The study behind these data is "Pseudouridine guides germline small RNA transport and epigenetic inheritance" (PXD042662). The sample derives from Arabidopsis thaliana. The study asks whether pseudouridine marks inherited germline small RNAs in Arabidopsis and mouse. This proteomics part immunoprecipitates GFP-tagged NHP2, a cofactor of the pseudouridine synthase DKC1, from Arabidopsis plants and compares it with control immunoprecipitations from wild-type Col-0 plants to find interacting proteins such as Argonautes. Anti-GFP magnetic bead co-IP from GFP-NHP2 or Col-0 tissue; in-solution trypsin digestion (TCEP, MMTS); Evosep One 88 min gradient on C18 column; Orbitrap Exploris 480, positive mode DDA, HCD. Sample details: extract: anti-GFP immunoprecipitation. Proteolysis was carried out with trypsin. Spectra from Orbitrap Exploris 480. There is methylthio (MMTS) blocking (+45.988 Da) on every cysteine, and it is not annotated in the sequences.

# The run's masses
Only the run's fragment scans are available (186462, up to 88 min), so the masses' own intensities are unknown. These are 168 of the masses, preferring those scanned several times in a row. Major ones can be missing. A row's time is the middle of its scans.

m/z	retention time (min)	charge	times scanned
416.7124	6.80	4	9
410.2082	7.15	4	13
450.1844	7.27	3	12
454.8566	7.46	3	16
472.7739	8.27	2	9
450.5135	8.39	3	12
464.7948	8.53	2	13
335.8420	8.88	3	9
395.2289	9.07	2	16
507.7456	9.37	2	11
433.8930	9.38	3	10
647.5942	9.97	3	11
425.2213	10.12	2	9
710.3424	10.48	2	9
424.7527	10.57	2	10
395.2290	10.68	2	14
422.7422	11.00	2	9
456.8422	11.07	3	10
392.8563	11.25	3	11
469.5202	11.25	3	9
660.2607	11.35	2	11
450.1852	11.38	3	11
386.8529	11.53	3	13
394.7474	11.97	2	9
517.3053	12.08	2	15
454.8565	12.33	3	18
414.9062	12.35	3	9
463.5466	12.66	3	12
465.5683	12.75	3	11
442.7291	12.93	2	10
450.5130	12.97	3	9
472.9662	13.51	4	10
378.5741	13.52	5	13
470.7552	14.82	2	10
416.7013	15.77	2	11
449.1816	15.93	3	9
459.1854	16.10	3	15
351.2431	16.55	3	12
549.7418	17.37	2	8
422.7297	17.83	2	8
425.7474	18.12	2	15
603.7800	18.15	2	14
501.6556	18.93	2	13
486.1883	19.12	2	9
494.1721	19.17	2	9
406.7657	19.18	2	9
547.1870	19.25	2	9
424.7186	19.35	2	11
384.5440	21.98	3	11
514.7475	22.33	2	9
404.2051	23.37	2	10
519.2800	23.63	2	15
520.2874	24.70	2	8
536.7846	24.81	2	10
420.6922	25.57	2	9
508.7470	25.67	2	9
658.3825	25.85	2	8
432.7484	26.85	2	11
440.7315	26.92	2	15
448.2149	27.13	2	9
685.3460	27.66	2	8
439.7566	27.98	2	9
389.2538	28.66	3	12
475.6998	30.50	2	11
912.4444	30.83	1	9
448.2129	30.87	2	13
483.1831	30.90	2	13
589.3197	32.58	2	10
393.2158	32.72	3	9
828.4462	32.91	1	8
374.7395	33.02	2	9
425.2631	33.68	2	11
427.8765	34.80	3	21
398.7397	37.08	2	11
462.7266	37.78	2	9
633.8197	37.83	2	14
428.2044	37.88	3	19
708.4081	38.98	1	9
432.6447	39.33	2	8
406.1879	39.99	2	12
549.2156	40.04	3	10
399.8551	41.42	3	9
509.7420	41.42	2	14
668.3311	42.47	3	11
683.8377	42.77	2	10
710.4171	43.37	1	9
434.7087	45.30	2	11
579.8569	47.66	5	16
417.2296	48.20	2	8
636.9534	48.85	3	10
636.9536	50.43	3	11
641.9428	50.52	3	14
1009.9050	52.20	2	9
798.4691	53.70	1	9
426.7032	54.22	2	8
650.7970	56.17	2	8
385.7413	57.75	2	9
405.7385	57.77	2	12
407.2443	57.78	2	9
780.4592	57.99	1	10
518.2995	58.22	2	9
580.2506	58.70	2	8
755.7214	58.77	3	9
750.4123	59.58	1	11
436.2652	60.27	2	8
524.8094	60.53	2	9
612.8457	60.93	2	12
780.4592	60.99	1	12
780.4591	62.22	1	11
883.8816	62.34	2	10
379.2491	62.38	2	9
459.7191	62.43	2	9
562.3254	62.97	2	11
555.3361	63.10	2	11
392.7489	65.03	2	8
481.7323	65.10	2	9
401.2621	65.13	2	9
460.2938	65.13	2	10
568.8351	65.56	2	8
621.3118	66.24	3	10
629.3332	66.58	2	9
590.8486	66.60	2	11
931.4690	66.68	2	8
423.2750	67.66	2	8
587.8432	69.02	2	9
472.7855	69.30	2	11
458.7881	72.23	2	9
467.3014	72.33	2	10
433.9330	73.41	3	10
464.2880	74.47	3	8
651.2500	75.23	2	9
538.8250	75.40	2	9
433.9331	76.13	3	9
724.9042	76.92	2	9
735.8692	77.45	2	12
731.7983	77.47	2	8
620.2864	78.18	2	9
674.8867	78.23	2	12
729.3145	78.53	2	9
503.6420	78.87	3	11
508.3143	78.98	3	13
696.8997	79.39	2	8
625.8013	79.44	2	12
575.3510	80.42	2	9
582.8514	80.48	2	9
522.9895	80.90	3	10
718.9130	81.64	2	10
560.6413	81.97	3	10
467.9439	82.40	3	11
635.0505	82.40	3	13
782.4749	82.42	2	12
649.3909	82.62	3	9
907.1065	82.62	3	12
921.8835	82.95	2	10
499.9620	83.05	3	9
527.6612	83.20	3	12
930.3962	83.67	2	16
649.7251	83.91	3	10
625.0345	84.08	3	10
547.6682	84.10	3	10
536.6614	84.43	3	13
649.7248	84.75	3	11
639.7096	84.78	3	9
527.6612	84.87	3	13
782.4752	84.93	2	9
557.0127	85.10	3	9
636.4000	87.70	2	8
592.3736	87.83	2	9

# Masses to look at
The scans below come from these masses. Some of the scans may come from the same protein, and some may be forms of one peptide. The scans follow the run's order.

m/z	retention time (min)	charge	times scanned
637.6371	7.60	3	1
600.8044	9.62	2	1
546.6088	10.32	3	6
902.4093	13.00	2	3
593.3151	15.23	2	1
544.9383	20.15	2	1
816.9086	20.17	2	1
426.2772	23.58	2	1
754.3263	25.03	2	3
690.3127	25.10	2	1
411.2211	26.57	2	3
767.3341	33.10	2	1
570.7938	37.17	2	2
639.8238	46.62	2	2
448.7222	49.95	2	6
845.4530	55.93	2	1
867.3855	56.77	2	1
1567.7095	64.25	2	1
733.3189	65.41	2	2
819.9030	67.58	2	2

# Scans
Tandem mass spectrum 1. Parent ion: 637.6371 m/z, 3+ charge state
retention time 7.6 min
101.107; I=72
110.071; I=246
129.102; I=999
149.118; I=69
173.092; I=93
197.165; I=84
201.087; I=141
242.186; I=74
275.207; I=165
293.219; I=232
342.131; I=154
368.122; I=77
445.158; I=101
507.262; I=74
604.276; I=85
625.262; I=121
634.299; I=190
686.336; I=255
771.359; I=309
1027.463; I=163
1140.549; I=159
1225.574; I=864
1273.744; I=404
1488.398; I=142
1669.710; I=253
Interpreted peaks: a1 at 101.107 | immonium H at 110.071 | y1-18 at 129.102 | internal-AE-28 at 173.092 | internal-AE at 201.087 | b2 at 242.186 | y2 at 275.207 | internal-EDP at 342.131 | internal-HDD at 368.122 | internal-AEED at 445.158 | y10-18^2 at 604.276 | y5 at 634.299 | b6 at 686.336 | y6 at 771.359 | b9 at 1027.463 | b10 at 1140.549 | y10 at 1225.574 | y14 at 1669.710
Putative peptide: KLAEEDPDEIHDDEKK (probable, 90%)

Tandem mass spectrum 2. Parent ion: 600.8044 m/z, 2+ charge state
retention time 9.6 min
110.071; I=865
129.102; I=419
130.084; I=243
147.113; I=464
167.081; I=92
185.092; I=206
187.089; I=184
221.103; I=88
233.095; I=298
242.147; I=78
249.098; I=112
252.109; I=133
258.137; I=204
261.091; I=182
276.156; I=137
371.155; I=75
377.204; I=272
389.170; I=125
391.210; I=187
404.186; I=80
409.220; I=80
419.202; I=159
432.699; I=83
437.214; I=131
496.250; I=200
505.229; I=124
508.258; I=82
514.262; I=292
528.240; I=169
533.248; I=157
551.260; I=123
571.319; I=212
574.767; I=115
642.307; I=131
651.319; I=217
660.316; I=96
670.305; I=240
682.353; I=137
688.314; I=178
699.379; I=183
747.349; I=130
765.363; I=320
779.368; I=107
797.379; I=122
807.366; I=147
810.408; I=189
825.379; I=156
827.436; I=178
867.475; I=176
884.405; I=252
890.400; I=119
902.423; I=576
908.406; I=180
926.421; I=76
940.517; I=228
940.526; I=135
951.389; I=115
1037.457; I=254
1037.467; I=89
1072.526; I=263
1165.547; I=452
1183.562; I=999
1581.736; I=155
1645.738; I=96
Interpreted peaks: immonium H at 110.071 | y1-18 at 129.102 | y1-17 at 130.084 | y1 at 147.113 | a2 at 233.095 | b2 at 261.091 | y5 at 571.319 | y6-17 at 682.353 | y6 at 699.379 | y7-17 at 810.408 | y7 at 827.436 | y8 at 940.517 | b9-17 at 1037.467
Putative peptide: EMLQQHSSLK (probable, 90%)

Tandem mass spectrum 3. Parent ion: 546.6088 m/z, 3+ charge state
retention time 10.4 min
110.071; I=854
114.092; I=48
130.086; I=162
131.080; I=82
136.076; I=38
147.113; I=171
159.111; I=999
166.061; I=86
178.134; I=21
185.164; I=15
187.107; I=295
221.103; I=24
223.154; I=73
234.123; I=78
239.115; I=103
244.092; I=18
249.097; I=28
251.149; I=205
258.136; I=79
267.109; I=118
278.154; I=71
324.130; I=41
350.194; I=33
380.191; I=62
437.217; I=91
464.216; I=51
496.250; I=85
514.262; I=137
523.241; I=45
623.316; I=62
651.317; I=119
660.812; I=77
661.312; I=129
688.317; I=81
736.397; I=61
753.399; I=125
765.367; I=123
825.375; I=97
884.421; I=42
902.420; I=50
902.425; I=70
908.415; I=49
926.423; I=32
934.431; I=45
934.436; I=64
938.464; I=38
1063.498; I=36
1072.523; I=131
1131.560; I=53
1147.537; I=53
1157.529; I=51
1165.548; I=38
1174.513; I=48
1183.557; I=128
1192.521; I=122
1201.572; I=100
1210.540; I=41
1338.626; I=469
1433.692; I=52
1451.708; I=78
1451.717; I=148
Interpreted peaks: immonium H at 110.071 | y1-17 at 130.086 | y1 at 147.113 | a2 at 159.111 | b2 at 187.107 | internal-HT-18 at 221.103 | internal-LH-28 at 223.154 | internal-HT at 239.115 | internal-HE-18 at 249.097 | internal-LH at 251.149 | internal-HE at 267.109 | internal-HEG at 324.130 | internal-LHE at 380.191 | internal-LHEG at 437.217 | y4-18 at 496.250 | y4 at 514.262 | b6 at 623.316 | y5 at 651.317 | y11-18^2 at 660.812 | y11-17^2 at 661.312 | b7 at 736.397 | y6 at 765.367 | y7-18 at 884.421 | y7 at 902.425 | y9 at 1072.523 | y10-18 at 1183.557 | y10 at 1201.572 | y11 at 1338.626 | y12-18 at 1433.692 | y12 at 1451.717
Putative peptide: SVLHEGLHNHHTEK (confident, 99%)

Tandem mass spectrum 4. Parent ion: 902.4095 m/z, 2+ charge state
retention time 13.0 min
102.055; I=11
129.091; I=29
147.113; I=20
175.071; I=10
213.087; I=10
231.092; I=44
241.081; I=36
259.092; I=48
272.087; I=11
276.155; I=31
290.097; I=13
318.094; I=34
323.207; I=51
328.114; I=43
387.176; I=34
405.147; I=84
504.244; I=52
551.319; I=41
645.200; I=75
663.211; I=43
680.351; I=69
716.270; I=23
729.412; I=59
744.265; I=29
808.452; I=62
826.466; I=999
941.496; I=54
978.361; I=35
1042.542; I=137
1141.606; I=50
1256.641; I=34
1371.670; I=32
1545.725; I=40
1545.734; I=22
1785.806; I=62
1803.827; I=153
Interpreted peaks: a1 at 102.055 | y1 at 147.113 | internal-SS at 175.071 | internal-DP at 213.087 | b2-18 at 241.081 | b2 at 259.092 | internal-SSD-18 at 272.087 | y2 at 276.155 | internal-SSD at 290.097 | internal-SDD at 318.094 | internal-PPK at 323.207 | b3-18 at 328.114 | internal-PPKVE at 551.319 | b6-18 at 645.200 | b6 at 663.211 | y6 at 729.412 | b7-18 at 744.265 | y7-18 at 808.452 | y7 at 826.466 | y8 at 941.496 | b9 at 978.361 | y9 at 1042.542 | y10 at 1141.606 | y11 at 1256.641 | y12 at 1371.670 | y14 at 1545.725
Putative peptide: EESSDDVTDPPKVEEK (confident, 99%)

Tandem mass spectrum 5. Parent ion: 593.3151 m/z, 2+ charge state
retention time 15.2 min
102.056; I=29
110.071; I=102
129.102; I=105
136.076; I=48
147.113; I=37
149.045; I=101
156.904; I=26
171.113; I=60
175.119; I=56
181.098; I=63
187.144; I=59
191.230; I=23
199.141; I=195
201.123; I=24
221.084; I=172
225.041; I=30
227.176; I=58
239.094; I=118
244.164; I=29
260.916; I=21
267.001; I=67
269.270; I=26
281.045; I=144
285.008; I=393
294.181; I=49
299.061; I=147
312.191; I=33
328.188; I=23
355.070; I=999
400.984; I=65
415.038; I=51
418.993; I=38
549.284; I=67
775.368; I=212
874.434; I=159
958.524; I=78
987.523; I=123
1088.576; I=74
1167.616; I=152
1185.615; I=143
Interpreted peaks: immonium E at 102.056 | a2 at 171.113 | y1 at 175.119 | b2-18 at 181.098 | b3-18 at 294.181 | b3 at 312.191 | y7 at 775.368 | y8 at 874.434 | y9 at 987.523 | y10 at 1088.576 | prec at 1185.615
Putative peptide: PTIVTNAEGQR (confident, 99%)

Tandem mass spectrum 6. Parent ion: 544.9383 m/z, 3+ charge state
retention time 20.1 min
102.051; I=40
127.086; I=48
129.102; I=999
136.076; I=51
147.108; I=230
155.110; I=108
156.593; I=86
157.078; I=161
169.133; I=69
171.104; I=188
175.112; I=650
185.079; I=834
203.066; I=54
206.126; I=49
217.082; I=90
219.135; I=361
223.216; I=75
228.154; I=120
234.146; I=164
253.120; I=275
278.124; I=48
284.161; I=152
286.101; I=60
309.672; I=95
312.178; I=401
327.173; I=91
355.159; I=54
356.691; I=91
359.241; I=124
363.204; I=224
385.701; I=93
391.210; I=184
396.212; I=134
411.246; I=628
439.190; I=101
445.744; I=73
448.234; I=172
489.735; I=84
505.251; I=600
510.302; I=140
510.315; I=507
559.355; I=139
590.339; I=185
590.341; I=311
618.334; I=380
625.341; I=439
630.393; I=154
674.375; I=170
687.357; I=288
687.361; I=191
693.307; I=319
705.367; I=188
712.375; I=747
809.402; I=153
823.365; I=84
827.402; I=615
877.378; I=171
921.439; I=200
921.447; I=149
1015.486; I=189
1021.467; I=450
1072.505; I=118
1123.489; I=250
Interpreted peaks: y2^2 at 156.593 | a2 at 169.133 | internal-DS at 203.066 | y3^2 at 206.126 | internal-TD at 217.082 | b7^2 at 309.672 | y2 at 312.178 | y6^2 at 356.691 | b4 at 391.210 | y3 at 411.246 | b5 at 448.234 | b6 at 505.251 | y4 at 510.315 | a7 at 590.341 | b7 at 618.334 | y5 at 625.341 | b8-18 at 687.357 | b8 at 705.367 | y6 at 712.375 | y7 at 827.402 | b10 at 921.439 | y9 at 1015.486 | b12 at 1123.489
Putative peptide: (+26.02)-IGGHGGLSTDSDVVHR (probable, 90%)

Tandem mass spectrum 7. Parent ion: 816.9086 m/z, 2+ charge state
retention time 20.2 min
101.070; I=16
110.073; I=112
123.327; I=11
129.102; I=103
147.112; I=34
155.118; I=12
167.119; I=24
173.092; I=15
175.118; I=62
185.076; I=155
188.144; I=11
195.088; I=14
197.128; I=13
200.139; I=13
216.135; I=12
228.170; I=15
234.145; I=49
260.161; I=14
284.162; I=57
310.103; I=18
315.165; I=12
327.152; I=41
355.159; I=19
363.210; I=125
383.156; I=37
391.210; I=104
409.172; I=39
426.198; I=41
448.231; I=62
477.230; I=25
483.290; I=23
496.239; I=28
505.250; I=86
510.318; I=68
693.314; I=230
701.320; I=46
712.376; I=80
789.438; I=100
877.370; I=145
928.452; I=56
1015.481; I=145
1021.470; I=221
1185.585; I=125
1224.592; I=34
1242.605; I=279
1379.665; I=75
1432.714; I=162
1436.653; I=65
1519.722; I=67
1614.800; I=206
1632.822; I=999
The same neutral mass as scan 6, at another charge and at about the same time. Recurring here: that scan's b4, b5, b6, y4, y6 and y9.
Interpreted peaks: immonium H at 110.073 | y1 at 175.118 | b2 at 197.128 | internal-GGLS at 315.165 | b4 at 391.210 | b5 at 448.231 | b6 at 505.250 | y4 at 510.318 | y6 at 712.376 | y8 at 928.452 | y9 at 1015.481 | y11 at 1185.585 | y12-18 at 1224.592 | y12 at 1242.605 | y13 at 1379.665
Putative peptide: (+26.02)-IGGHGGLSTDSDVVHR (likely, 75%)

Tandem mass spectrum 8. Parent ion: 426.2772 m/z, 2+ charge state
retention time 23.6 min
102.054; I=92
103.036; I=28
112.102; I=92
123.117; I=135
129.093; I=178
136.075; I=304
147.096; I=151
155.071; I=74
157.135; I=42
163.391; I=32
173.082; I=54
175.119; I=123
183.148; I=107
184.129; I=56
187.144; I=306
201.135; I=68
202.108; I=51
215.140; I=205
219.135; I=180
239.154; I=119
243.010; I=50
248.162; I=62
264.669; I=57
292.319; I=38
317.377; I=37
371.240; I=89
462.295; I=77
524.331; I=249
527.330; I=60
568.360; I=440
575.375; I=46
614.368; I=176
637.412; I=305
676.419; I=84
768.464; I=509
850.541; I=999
Interpreted peaks: y1 at 175.119 | a2 at 187.144 | b2 at 215.140 | y4 at 524.331 | y5 at 637.412
Putative peptide: TLIVIHR (probable, 90%)

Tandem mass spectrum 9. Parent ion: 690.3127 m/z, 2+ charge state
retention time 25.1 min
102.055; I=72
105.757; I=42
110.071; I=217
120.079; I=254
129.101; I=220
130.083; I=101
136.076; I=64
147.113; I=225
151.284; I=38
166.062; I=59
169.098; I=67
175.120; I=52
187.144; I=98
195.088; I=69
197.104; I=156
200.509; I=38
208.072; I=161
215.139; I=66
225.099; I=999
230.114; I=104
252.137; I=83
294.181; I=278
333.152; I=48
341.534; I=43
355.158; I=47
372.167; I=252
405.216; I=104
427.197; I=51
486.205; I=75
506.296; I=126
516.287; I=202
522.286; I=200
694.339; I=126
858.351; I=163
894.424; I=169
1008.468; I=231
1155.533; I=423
Interpreted peaks: immonium E at 102.055 | immonium H at 110.071 | immonium F at 120.079 | y1-18 at 129.101 | y1 at 147.113 | a2 at 197.104 | b2 at 225.099 | y2 at 294.181 | b3 at 372.167 | y3-18 at 405.216 | b4 at 486.205 | y4 at 522.286 | y6 at 694.339 | b8 at 858.351 | y8 at 894.424 | y9 at 1008.468 | y10 at 1155.533
Putative peptide: SHFNAEGDVEFK (confident, 99%)

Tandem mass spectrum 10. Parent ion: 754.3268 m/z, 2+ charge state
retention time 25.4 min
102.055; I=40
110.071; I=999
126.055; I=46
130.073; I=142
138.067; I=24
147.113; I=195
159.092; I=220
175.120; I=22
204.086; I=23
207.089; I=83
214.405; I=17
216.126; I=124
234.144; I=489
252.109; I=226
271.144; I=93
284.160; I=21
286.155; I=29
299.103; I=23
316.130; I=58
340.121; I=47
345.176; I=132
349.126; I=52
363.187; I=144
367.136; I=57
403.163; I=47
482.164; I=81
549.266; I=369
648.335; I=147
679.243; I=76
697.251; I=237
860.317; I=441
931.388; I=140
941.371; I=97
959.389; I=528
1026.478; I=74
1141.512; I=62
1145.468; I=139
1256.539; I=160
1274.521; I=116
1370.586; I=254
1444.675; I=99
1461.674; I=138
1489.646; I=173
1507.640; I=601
Interpreted peaks: immonium E at 102.055 | immonium H at 110.071 | y1 at 147.113 | immonium W at 159.092 | y2 at 234.144 | b2 at 252.109 | internal-VW at 286.155 | internal-WE at 316.130 | b6-18^2 at 340.121 | y3-18 at 345.176 | b6^2 at 349.126 | y3 at 363.187 | b3 at 367.136 | internal-WES at 403.163 | b4 at 482.164 | y4 at 549.266 | y5 at 648.335 | b6-18 at 679.243 | b6 at 697.251 | b7 at 860.317 | a8 at 931.388 | b8-18 at 941.371 | b8 at 959.389 | y8 at 1026.478 | y9 at 1141.512 | b9 at 1145.468 | y10 at 1256.539 | b10 at 1274.521 | y11 at 1370.586 | prec at 1507.640
Putative peptide: HNDDSQYVWESK (confident, 99%)

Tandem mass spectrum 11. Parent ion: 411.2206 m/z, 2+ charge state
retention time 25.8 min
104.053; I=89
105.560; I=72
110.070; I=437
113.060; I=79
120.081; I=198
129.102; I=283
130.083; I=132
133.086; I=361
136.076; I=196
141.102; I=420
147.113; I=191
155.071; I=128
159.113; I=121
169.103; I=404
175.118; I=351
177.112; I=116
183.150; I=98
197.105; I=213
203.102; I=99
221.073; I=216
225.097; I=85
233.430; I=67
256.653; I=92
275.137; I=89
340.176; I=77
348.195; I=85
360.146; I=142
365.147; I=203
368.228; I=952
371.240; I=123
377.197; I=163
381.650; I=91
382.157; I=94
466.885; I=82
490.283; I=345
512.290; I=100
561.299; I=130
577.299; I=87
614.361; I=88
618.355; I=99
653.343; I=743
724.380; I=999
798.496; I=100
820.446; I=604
Interpreted peaks: immonium M at 104.053 | immonium Y at 136.076 | a2 at 141.102 | y1 at 175.118 | y3 at 377.197 | y4 at 490.283 | y5 at 653.343 | y6 at 724.380
Putative peptide: PAYIAMR (confident, 98%)

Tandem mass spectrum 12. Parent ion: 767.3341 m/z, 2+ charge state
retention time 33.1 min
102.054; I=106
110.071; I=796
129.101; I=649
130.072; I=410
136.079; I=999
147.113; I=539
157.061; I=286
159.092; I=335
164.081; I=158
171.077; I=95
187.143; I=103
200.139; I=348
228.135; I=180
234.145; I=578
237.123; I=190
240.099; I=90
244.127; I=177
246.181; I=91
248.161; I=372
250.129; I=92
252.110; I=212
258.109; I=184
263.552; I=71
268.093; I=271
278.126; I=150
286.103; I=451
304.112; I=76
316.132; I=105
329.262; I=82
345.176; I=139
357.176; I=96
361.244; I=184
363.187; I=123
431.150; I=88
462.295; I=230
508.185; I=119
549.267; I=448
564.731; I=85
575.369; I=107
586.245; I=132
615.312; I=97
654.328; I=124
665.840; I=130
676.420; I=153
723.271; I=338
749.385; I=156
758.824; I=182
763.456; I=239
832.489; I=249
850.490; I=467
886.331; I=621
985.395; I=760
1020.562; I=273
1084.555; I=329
Compared with scan 10, the neutral mass is about 26.01 Da heavier. Recurring here: scan 10's y1, y2, y3 and y4. Moved by the same mass: scan 10's b2 to 278.126, b4 to 508.185, b6 to 723.271, b7 to 886.331, b8 to 985.395.
Interpreted peaks: immonium E at 102.054 | immonium H at 110.071 | y1-18 at 129.101 | y1 at 147.113 | immonium W at 159.092 | b1 at 164.081 | y2 at 234.145 | a2 at 250.129 | b2 at 278.126 | y3-18 at 345.176 | y3 at 363.187 | b4 at 508.185 | y4 at 549.267 | b9^2 at 586.245 | b6 at 723.271 | prec-17^2 at 758.824 | b7 at 886.331 | b8 at 985.395
Putative peptide: (+26.02)-HNDDSQYVWESK (probable, 85%)

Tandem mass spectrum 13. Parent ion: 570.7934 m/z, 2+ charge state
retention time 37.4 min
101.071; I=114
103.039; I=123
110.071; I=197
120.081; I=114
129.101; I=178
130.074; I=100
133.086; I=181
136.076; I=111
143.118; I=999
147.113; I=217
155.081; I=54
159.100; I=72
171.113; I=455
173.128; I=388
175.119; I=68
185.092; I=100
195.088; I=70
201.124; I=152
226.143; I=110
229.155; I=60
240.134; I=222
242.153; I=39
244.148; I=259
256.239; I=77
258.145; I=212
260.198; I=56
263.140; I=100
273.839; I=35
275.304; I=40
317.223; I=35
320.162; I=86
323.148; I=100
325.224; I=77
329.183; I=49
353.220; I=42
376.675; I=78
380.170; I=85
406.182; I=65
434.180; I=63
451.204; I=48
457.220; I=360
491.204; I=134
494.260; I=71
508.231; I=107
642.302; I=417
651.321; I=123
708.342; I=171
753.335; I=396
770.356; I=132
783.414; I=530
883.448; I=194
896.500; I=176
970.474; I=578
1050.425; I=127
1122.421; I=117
Interpreted peaks: immonium Q at 101.071 | immonium H at 110.071 | immonium F at 120.081 | a2 at 143.118 | internal-GP at 155.081 | b2 at 171.113 | internal-SL-28 at 173.128 | internal-HG at 195.088 | internal-SL at 201.124 | b3-18 at 240.134 | b3 at 258.145 | y2 at 263.140 | y3 at 320.162 | internal-GQH at 323.148 | internal-SLQ at 329.183 | b4-18 at 353.220 | internal-GQHG at 380.170 | internal-QGQH at 451.204 | y4 at 457.220 | y6 at 642.302 | y7-17 at 753.335 | y7 at 770.356 | y8 at 883.448 | y9 at 970.474
Putative peptide: AVSLQGQHGPF (confident, 99%)

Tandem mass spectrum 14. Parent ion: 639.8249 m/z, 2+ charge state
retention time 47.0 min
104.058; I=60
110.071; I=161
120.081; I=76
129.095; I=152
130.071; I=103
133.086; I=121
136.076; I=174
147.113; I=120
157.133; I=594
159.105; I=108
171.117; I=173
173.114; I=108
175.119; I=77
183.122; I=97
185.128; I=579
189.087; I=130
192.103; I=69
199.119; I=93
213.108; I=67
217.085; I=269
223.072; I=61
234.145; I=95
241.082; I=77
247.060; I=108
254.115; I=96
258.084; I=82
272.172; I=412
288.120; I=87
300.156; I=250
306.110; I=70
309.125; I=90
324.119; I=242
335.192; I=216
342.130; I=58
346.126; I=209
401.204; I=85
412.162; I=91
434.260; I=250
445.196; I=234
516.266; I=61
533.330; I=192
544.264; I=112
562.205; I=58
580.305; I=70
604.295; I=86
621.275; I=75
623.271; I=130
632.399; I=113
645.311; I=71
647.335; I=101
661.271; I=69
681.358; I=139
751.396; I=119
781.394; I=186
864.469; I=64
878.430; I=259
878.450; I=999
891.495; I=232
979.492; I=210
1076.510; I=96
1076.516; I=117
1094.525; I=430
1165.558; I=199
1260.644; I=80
Interpreted peaks: y1 at 147.113 | a2 at 157.133 | b2 at 185.128 | internal-TS at 189.087 | y2 at 234.145 | internal-ADT at 288.120 | b3 at 300.156 | y3 at 335.192 | internal-PCV at 346.126 | b4 at 401.204 | y4 at 434.260 | internal-PCVV at 445.196 | y5 at 533.330 | internal-PCVVV at 544.264 | y6 at 632.399 | internal-PCVVVT at 645.311 | y7 at 781.394 | y8 at 878.450 | y9 at 979.492 | y10-18 at 1076.510 | y10 at 1094.525 | y11 at 1165.558
Putative peptide: LADTPCVVVTSK (confident, 99%)

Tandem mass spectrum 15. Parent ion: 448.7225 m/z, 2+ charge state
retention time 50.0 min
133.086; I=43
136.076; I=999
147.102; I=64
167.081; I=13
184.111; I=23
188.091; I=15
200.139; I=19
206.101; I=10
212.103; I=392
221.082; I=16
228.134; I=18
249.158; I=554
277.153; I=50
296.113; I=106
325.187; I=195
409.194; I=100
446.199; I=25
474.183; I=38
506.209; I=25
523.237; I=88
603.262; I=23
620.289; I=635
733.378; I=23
Interpreted peaks: immonium Y at 136.076 | internal-NI-28 at 200.139 | internal-PN at 212.103 | internal-NI at 228.134 | a2 at 249.158 | b2 at 277.153 | y2 at 296.113 | internal-LPN at 325.187 | y3 at 409.194 | internal-PNIC at 474.183 | y4-17 at 506.209 | y4 at 523.237 | y5-17 at 603.262 | y5 at 620.289 | y6 at 733.378
Putative peptide: YLPNICK (confident, 99%)

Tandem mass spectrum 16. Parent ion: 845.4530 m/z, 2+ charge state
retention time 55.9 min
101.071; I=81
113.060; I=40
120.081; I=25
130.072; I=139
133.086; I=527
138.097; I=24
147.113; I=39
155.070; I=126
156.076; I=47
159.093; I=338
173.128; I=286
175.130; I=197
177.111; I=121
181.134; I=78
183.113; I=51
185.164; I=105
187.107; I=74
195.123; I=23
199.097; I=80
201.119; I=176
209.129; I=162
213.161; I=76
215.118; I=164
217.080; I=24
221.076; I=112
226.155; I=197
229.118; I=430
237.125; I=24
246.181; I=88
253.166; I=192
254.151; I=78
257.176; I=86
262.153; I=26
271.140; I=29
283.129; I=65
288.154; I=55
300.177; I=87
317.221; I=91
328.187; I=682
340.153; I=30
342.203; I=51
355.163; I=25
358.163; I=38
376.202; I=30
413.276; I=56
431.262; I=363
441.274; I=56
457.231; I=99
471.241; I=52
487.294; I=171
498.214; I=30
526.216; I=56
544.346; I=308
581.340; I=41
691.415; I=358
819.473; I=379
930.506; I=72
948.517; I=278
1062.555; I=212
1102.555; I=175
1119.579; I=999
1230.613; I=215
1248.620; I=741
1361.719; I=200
Interpreted peaks: no ion series assigned
Putative peptide: unidentified

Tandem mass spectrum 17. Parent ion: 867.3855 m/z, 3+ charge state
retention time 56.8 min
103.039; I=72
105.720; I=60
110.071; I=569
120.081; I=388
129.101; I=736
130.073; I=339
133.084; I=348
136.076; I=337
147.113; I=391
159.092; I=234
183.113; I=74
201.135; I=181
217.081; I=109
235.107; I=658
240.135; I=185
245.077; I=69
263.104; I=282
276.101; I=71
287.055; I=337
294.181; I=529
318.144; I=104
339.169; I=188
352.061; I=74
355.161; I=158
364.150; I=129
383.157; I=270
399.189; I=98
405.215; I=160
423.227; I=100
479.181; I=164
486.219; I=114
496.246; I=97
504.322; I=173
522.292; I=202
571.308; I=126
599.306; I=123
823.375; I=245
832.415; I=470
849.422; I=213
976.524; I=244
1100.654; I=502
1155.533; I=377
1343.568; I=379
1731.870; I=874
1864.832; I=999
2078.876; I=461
Against scan 9, the neutral mass is about 1220.52 Da heavier. Recurring here: scan 9's y1, y2, y4 and y10. Moved by the same mass: that scan's b8 to 2078.876 (b18 here).
Interpreted peaks: immonium H at 110.071 | immonium F at 120.081 | y1-18 at 129.101 | y1 at 147.113 | immonium W at 159.092 | internal-TD at 217.081 | a2 at 235.107 | internal-DE at 245.077 | b2 at 263.104 | y2 at 294.181 | b3 at 364.150 | y3-18 at 405.215 | y3 at 423.227 | b4 at 479.181 | internal-PMAW at 486.219 | y4 at 522.292 | y7 at 823.375 | y10 at 1155.533 | y16 at 1864.832 | b18 at 2078.876
Putative peptide: DFTDEKPMAWSHFNAEGDVEFK (probable, 90%)

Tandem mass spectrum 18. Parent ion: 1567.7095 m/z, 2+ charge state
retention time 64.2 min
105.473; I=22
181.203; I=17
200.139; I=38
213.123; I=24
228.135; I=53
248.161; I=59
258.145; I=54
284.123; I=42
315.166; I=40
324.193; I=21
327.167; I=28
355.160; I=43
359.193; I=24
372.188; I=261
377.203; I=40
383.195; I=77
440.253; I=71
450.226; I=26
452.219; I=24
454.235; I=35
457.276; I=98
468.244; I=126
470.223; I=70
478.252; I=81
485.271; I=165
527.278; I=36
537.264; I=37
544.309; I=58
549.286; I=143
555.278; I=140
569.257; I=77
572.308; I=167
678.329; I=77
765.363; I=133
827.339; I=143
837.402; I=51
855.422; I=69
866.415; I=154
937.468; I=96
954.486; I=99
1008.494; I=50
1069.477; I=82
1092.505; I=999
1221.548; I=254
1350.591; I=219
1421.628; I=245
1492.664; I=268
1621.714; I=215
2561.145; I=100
Interpreted peaks: internal-LN-28 at 200.139 | internal-LN at 228.135 | y2 at 248.161 | b3 at 258.145 | internal-PDA at 284.123 | internal-NIS at 315.166 | b4-17 at 355.160 | y3-18 at 359.193 | b4 at 372.188 | y3 at 377.203 | internal-PDAV at 383.195 | a5 at 457.276 | b5-17 at 468.244 | y4 at 478.252 | b5 at 485.271 | a6 at 544.309 | y5 at 549.286 | b6-17 at 555.278 | internal-PDAVAD at 569.257 | b6 at 572.308 | y6 at 678.329 | y7 at 765.363 | b9 at 855.422 | y8 at 866.415 | b10-17 at 937.468 | b10 at 954.486 | b11-17 at 1008.494 | y10 at 1092.505 | y11 at 1221.548 | y12 at 1350.591 | y13 at 1421.628 | y14 at 1492.664 | y15 at 1621.714 | y24 at 2561.145
Putative peptide: SGLNISPDAVADEEIEAAEEPETSEATETK isolated at M+2 (confident, 99%)

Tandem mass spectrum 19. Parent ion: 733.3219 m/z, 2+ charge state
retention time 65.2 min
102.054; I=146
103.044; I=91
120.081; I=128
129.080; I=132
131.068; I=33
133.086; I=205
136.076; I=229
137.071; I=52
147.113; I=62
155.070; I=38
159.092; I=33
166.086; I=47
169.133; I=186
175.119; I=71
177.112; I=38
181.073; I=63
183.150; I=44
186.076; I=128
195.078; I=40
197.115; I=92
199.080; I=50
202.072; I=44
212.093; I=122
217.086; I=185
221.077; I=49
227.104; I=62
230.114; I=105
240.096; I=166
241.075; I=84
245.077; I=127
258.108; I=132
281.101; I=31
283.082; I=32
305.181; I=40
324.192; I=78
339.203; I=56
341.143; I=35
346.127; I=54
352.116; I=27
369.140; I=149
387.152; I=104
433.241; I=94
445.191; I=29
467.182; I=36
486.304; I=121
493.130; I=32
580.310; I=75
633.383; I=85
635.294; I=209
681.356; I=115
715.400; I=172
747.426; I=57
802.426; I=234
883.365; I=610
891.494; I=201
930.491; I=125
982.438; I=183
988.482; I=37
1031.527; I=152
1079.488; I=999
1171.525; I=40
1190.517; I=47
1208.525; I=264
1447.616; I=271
Interpreted peaks: immonium E at 102.054 | y1 at 175.119 | internal-EP at 227.104 | a2 at 230.114 | b2-18 at 240.096 | b2 at 258.108 | internal-PVC at 346.127 | b3-18 at 369.140 | b3 at 387.152 | internal-PVCV at 445.191 | b4-17 at 467.182 | y4 at 486.304 | y5 at 635.294 | y7 at 883.365 | y8 at 982.438 | y9 at 1079.488 | y10-18 at 1190.517 | y10 at 1208.525
Putative peptide: QEEPVCVCPTLR (confident, 99%)

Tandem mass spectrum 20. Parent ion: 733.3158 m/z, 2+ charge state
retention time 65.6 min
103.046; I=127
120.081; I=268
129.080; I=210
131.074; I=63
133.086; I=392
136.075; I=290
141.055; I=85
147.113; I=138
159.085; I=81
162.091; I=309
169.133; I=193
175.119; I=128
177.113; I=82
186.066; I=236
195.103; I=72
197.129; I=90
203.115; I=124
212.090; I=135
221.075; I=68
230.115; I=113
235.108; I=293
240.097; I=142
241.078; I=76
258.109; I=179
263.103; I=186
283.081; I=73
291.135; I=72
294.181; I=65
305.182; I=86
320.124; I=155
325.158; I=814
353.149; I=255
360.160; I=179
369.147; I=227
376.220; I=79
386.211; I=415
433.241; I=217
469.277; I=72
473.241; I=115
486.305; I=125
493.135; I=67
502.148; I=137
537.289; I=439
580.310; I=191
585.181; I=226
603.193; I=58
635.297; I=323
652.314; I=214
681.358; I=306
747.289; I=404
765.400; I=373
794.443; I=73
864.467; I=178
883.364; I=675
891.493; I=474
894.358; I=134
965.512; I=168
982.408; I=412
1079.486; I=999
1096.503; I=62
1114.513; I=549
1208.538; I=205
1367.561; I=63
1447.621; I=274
The same precursor as scan 19 and at about the same time. The peaks in common include that scan's b2, y1, y4, y5, y7, y9 and y10.
Interpreted peaks: y1 at 175.119 | a2 at 230.115 | b2-18 at 240.097 | b2-17 at 241.078 | b2 at 258.109 | b3-18 at 369.147 | y4-17 at 469.277 | y4 at 486.305 | y5 at 635.297 | y7 at 883.364 | y9 at 1079.486 | y10 at 1208.538
Putative peptide: QEEPVCVCPTLR (confident, 98%)

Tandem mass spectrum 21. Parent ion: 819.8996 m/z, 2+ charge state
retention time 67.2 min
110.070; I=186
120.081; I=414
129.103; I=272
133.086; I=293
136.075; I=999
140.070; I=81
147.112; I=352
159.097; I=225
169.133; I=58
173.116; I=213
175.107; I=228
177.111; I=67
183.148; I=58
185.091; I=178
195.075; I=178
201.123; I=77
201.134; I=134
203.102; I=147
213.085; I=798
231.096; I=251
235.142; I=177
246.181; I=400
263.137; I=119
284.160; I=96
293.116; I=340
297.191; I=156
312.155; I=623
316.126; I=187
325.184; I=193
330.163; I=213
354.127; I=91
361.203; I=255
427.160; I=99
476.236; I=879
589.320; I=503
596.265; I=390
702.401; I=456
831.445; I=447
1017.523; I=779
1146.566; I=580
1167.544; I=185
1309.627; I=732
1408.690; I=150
Interpreted peaks: y1-18 at 129.103 | immonium Y at 136.075 | y1 at 147.112 | internal-TV at 201.123 | a2 at 203.102 | b2-18 at 213.085 | b2 at 231.096 | internal-VY-28 at 235.142 | y2 at 246.181 | internal-VY at 263.137 | b3-18 at 312.155 | internal-EW at 316.126 | b3 at 330.163 | y3 at 361.203 | y4 at 476.236 | y5 at 589.320 | y6 at 702.401 | y7 at 831.445 | y8 at 1017.523 | y9 at 1146.566 | y10 at 1309.627 | y11 at 1408.690
Putative peptide: ETVYEWELLN(+0.98)DVK (confident, 99%)

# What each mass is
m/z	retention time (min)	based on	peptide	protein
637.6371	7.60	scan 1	KLAEEDPDEIHDDEKK	HSP90-7
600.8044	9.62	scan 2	EMLQQHSSLK	HSP90-7
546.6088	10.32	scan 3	SVLHEGLHNHHTEK	-
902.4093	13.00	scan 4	EESSDDVTDPPKVEEK	HSP90-7
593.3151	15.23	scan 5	PTIVTNAEGQR	HSP70-7 (or a close relative)
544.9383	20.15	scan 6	(+26.02)-IGGHGGLSTDSDVVHR	HSP90-7
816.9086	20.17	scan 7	(+26.02)-IGGHGGLSTDSDVVHR (uncertain)	HSP90-7, if the peptide is right
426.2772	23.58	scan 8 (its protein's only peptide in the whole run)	TLIVIHR	At5g35200 (or a close relative) (rests on one peptide)
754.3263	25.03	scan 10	HNDDSQYVWESK	HSP90-7
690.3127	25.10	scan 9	SHFNAEGDVEFK	HSP90-7
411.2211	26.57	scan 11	PAYIAMR	APF2
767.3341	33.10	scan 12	(+26.02)-HNDDSQYVWESK	HSP90-7
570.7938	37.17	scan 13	AVSLQGQHGPF	AT2S2 (or a close relative)
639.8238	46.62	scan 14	LADTPCVVVTSK	HSP90-7
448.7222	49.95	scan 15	YLPNICK	AT2S2 (or a close relative)
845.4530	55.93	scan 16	unknown	-
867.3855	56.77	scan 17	DFTDEKPMAWSHFNAEGDVEFK	HSP90-7
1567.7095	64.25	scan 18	SGLNISPDAVADEEIEAAEEPETSEATETK isolated at M+2	HSP90-7
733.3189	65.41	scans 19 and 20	QEEPVCVCPTLR	AT2S2 (or a close relative)
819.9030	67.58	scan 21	ETVYEWELLN(+0.98)DVK	HSP90-7

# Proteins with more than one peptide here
- Scans 1, 2, 4, 6, 9, 10, 12, 14, 17, 18 and 21: 10 peptides of Endoplasmin homolog (HSP90-7, Q9STX5). These scans cover residues 31-62, 215-226, 333-345, 370-391, 456-465, 481-496, 666-677 and 768-797 of its 823 residues. Scan 7 may belong here too.
- Scans 13, 15, 19 and 20: 3 peptides of 2S seed storage protein 2 (AT2S2, P15458). These scans cover residues 108-119, 124-134 and 145-151 of its 170 residues. Each could also come from a close relative.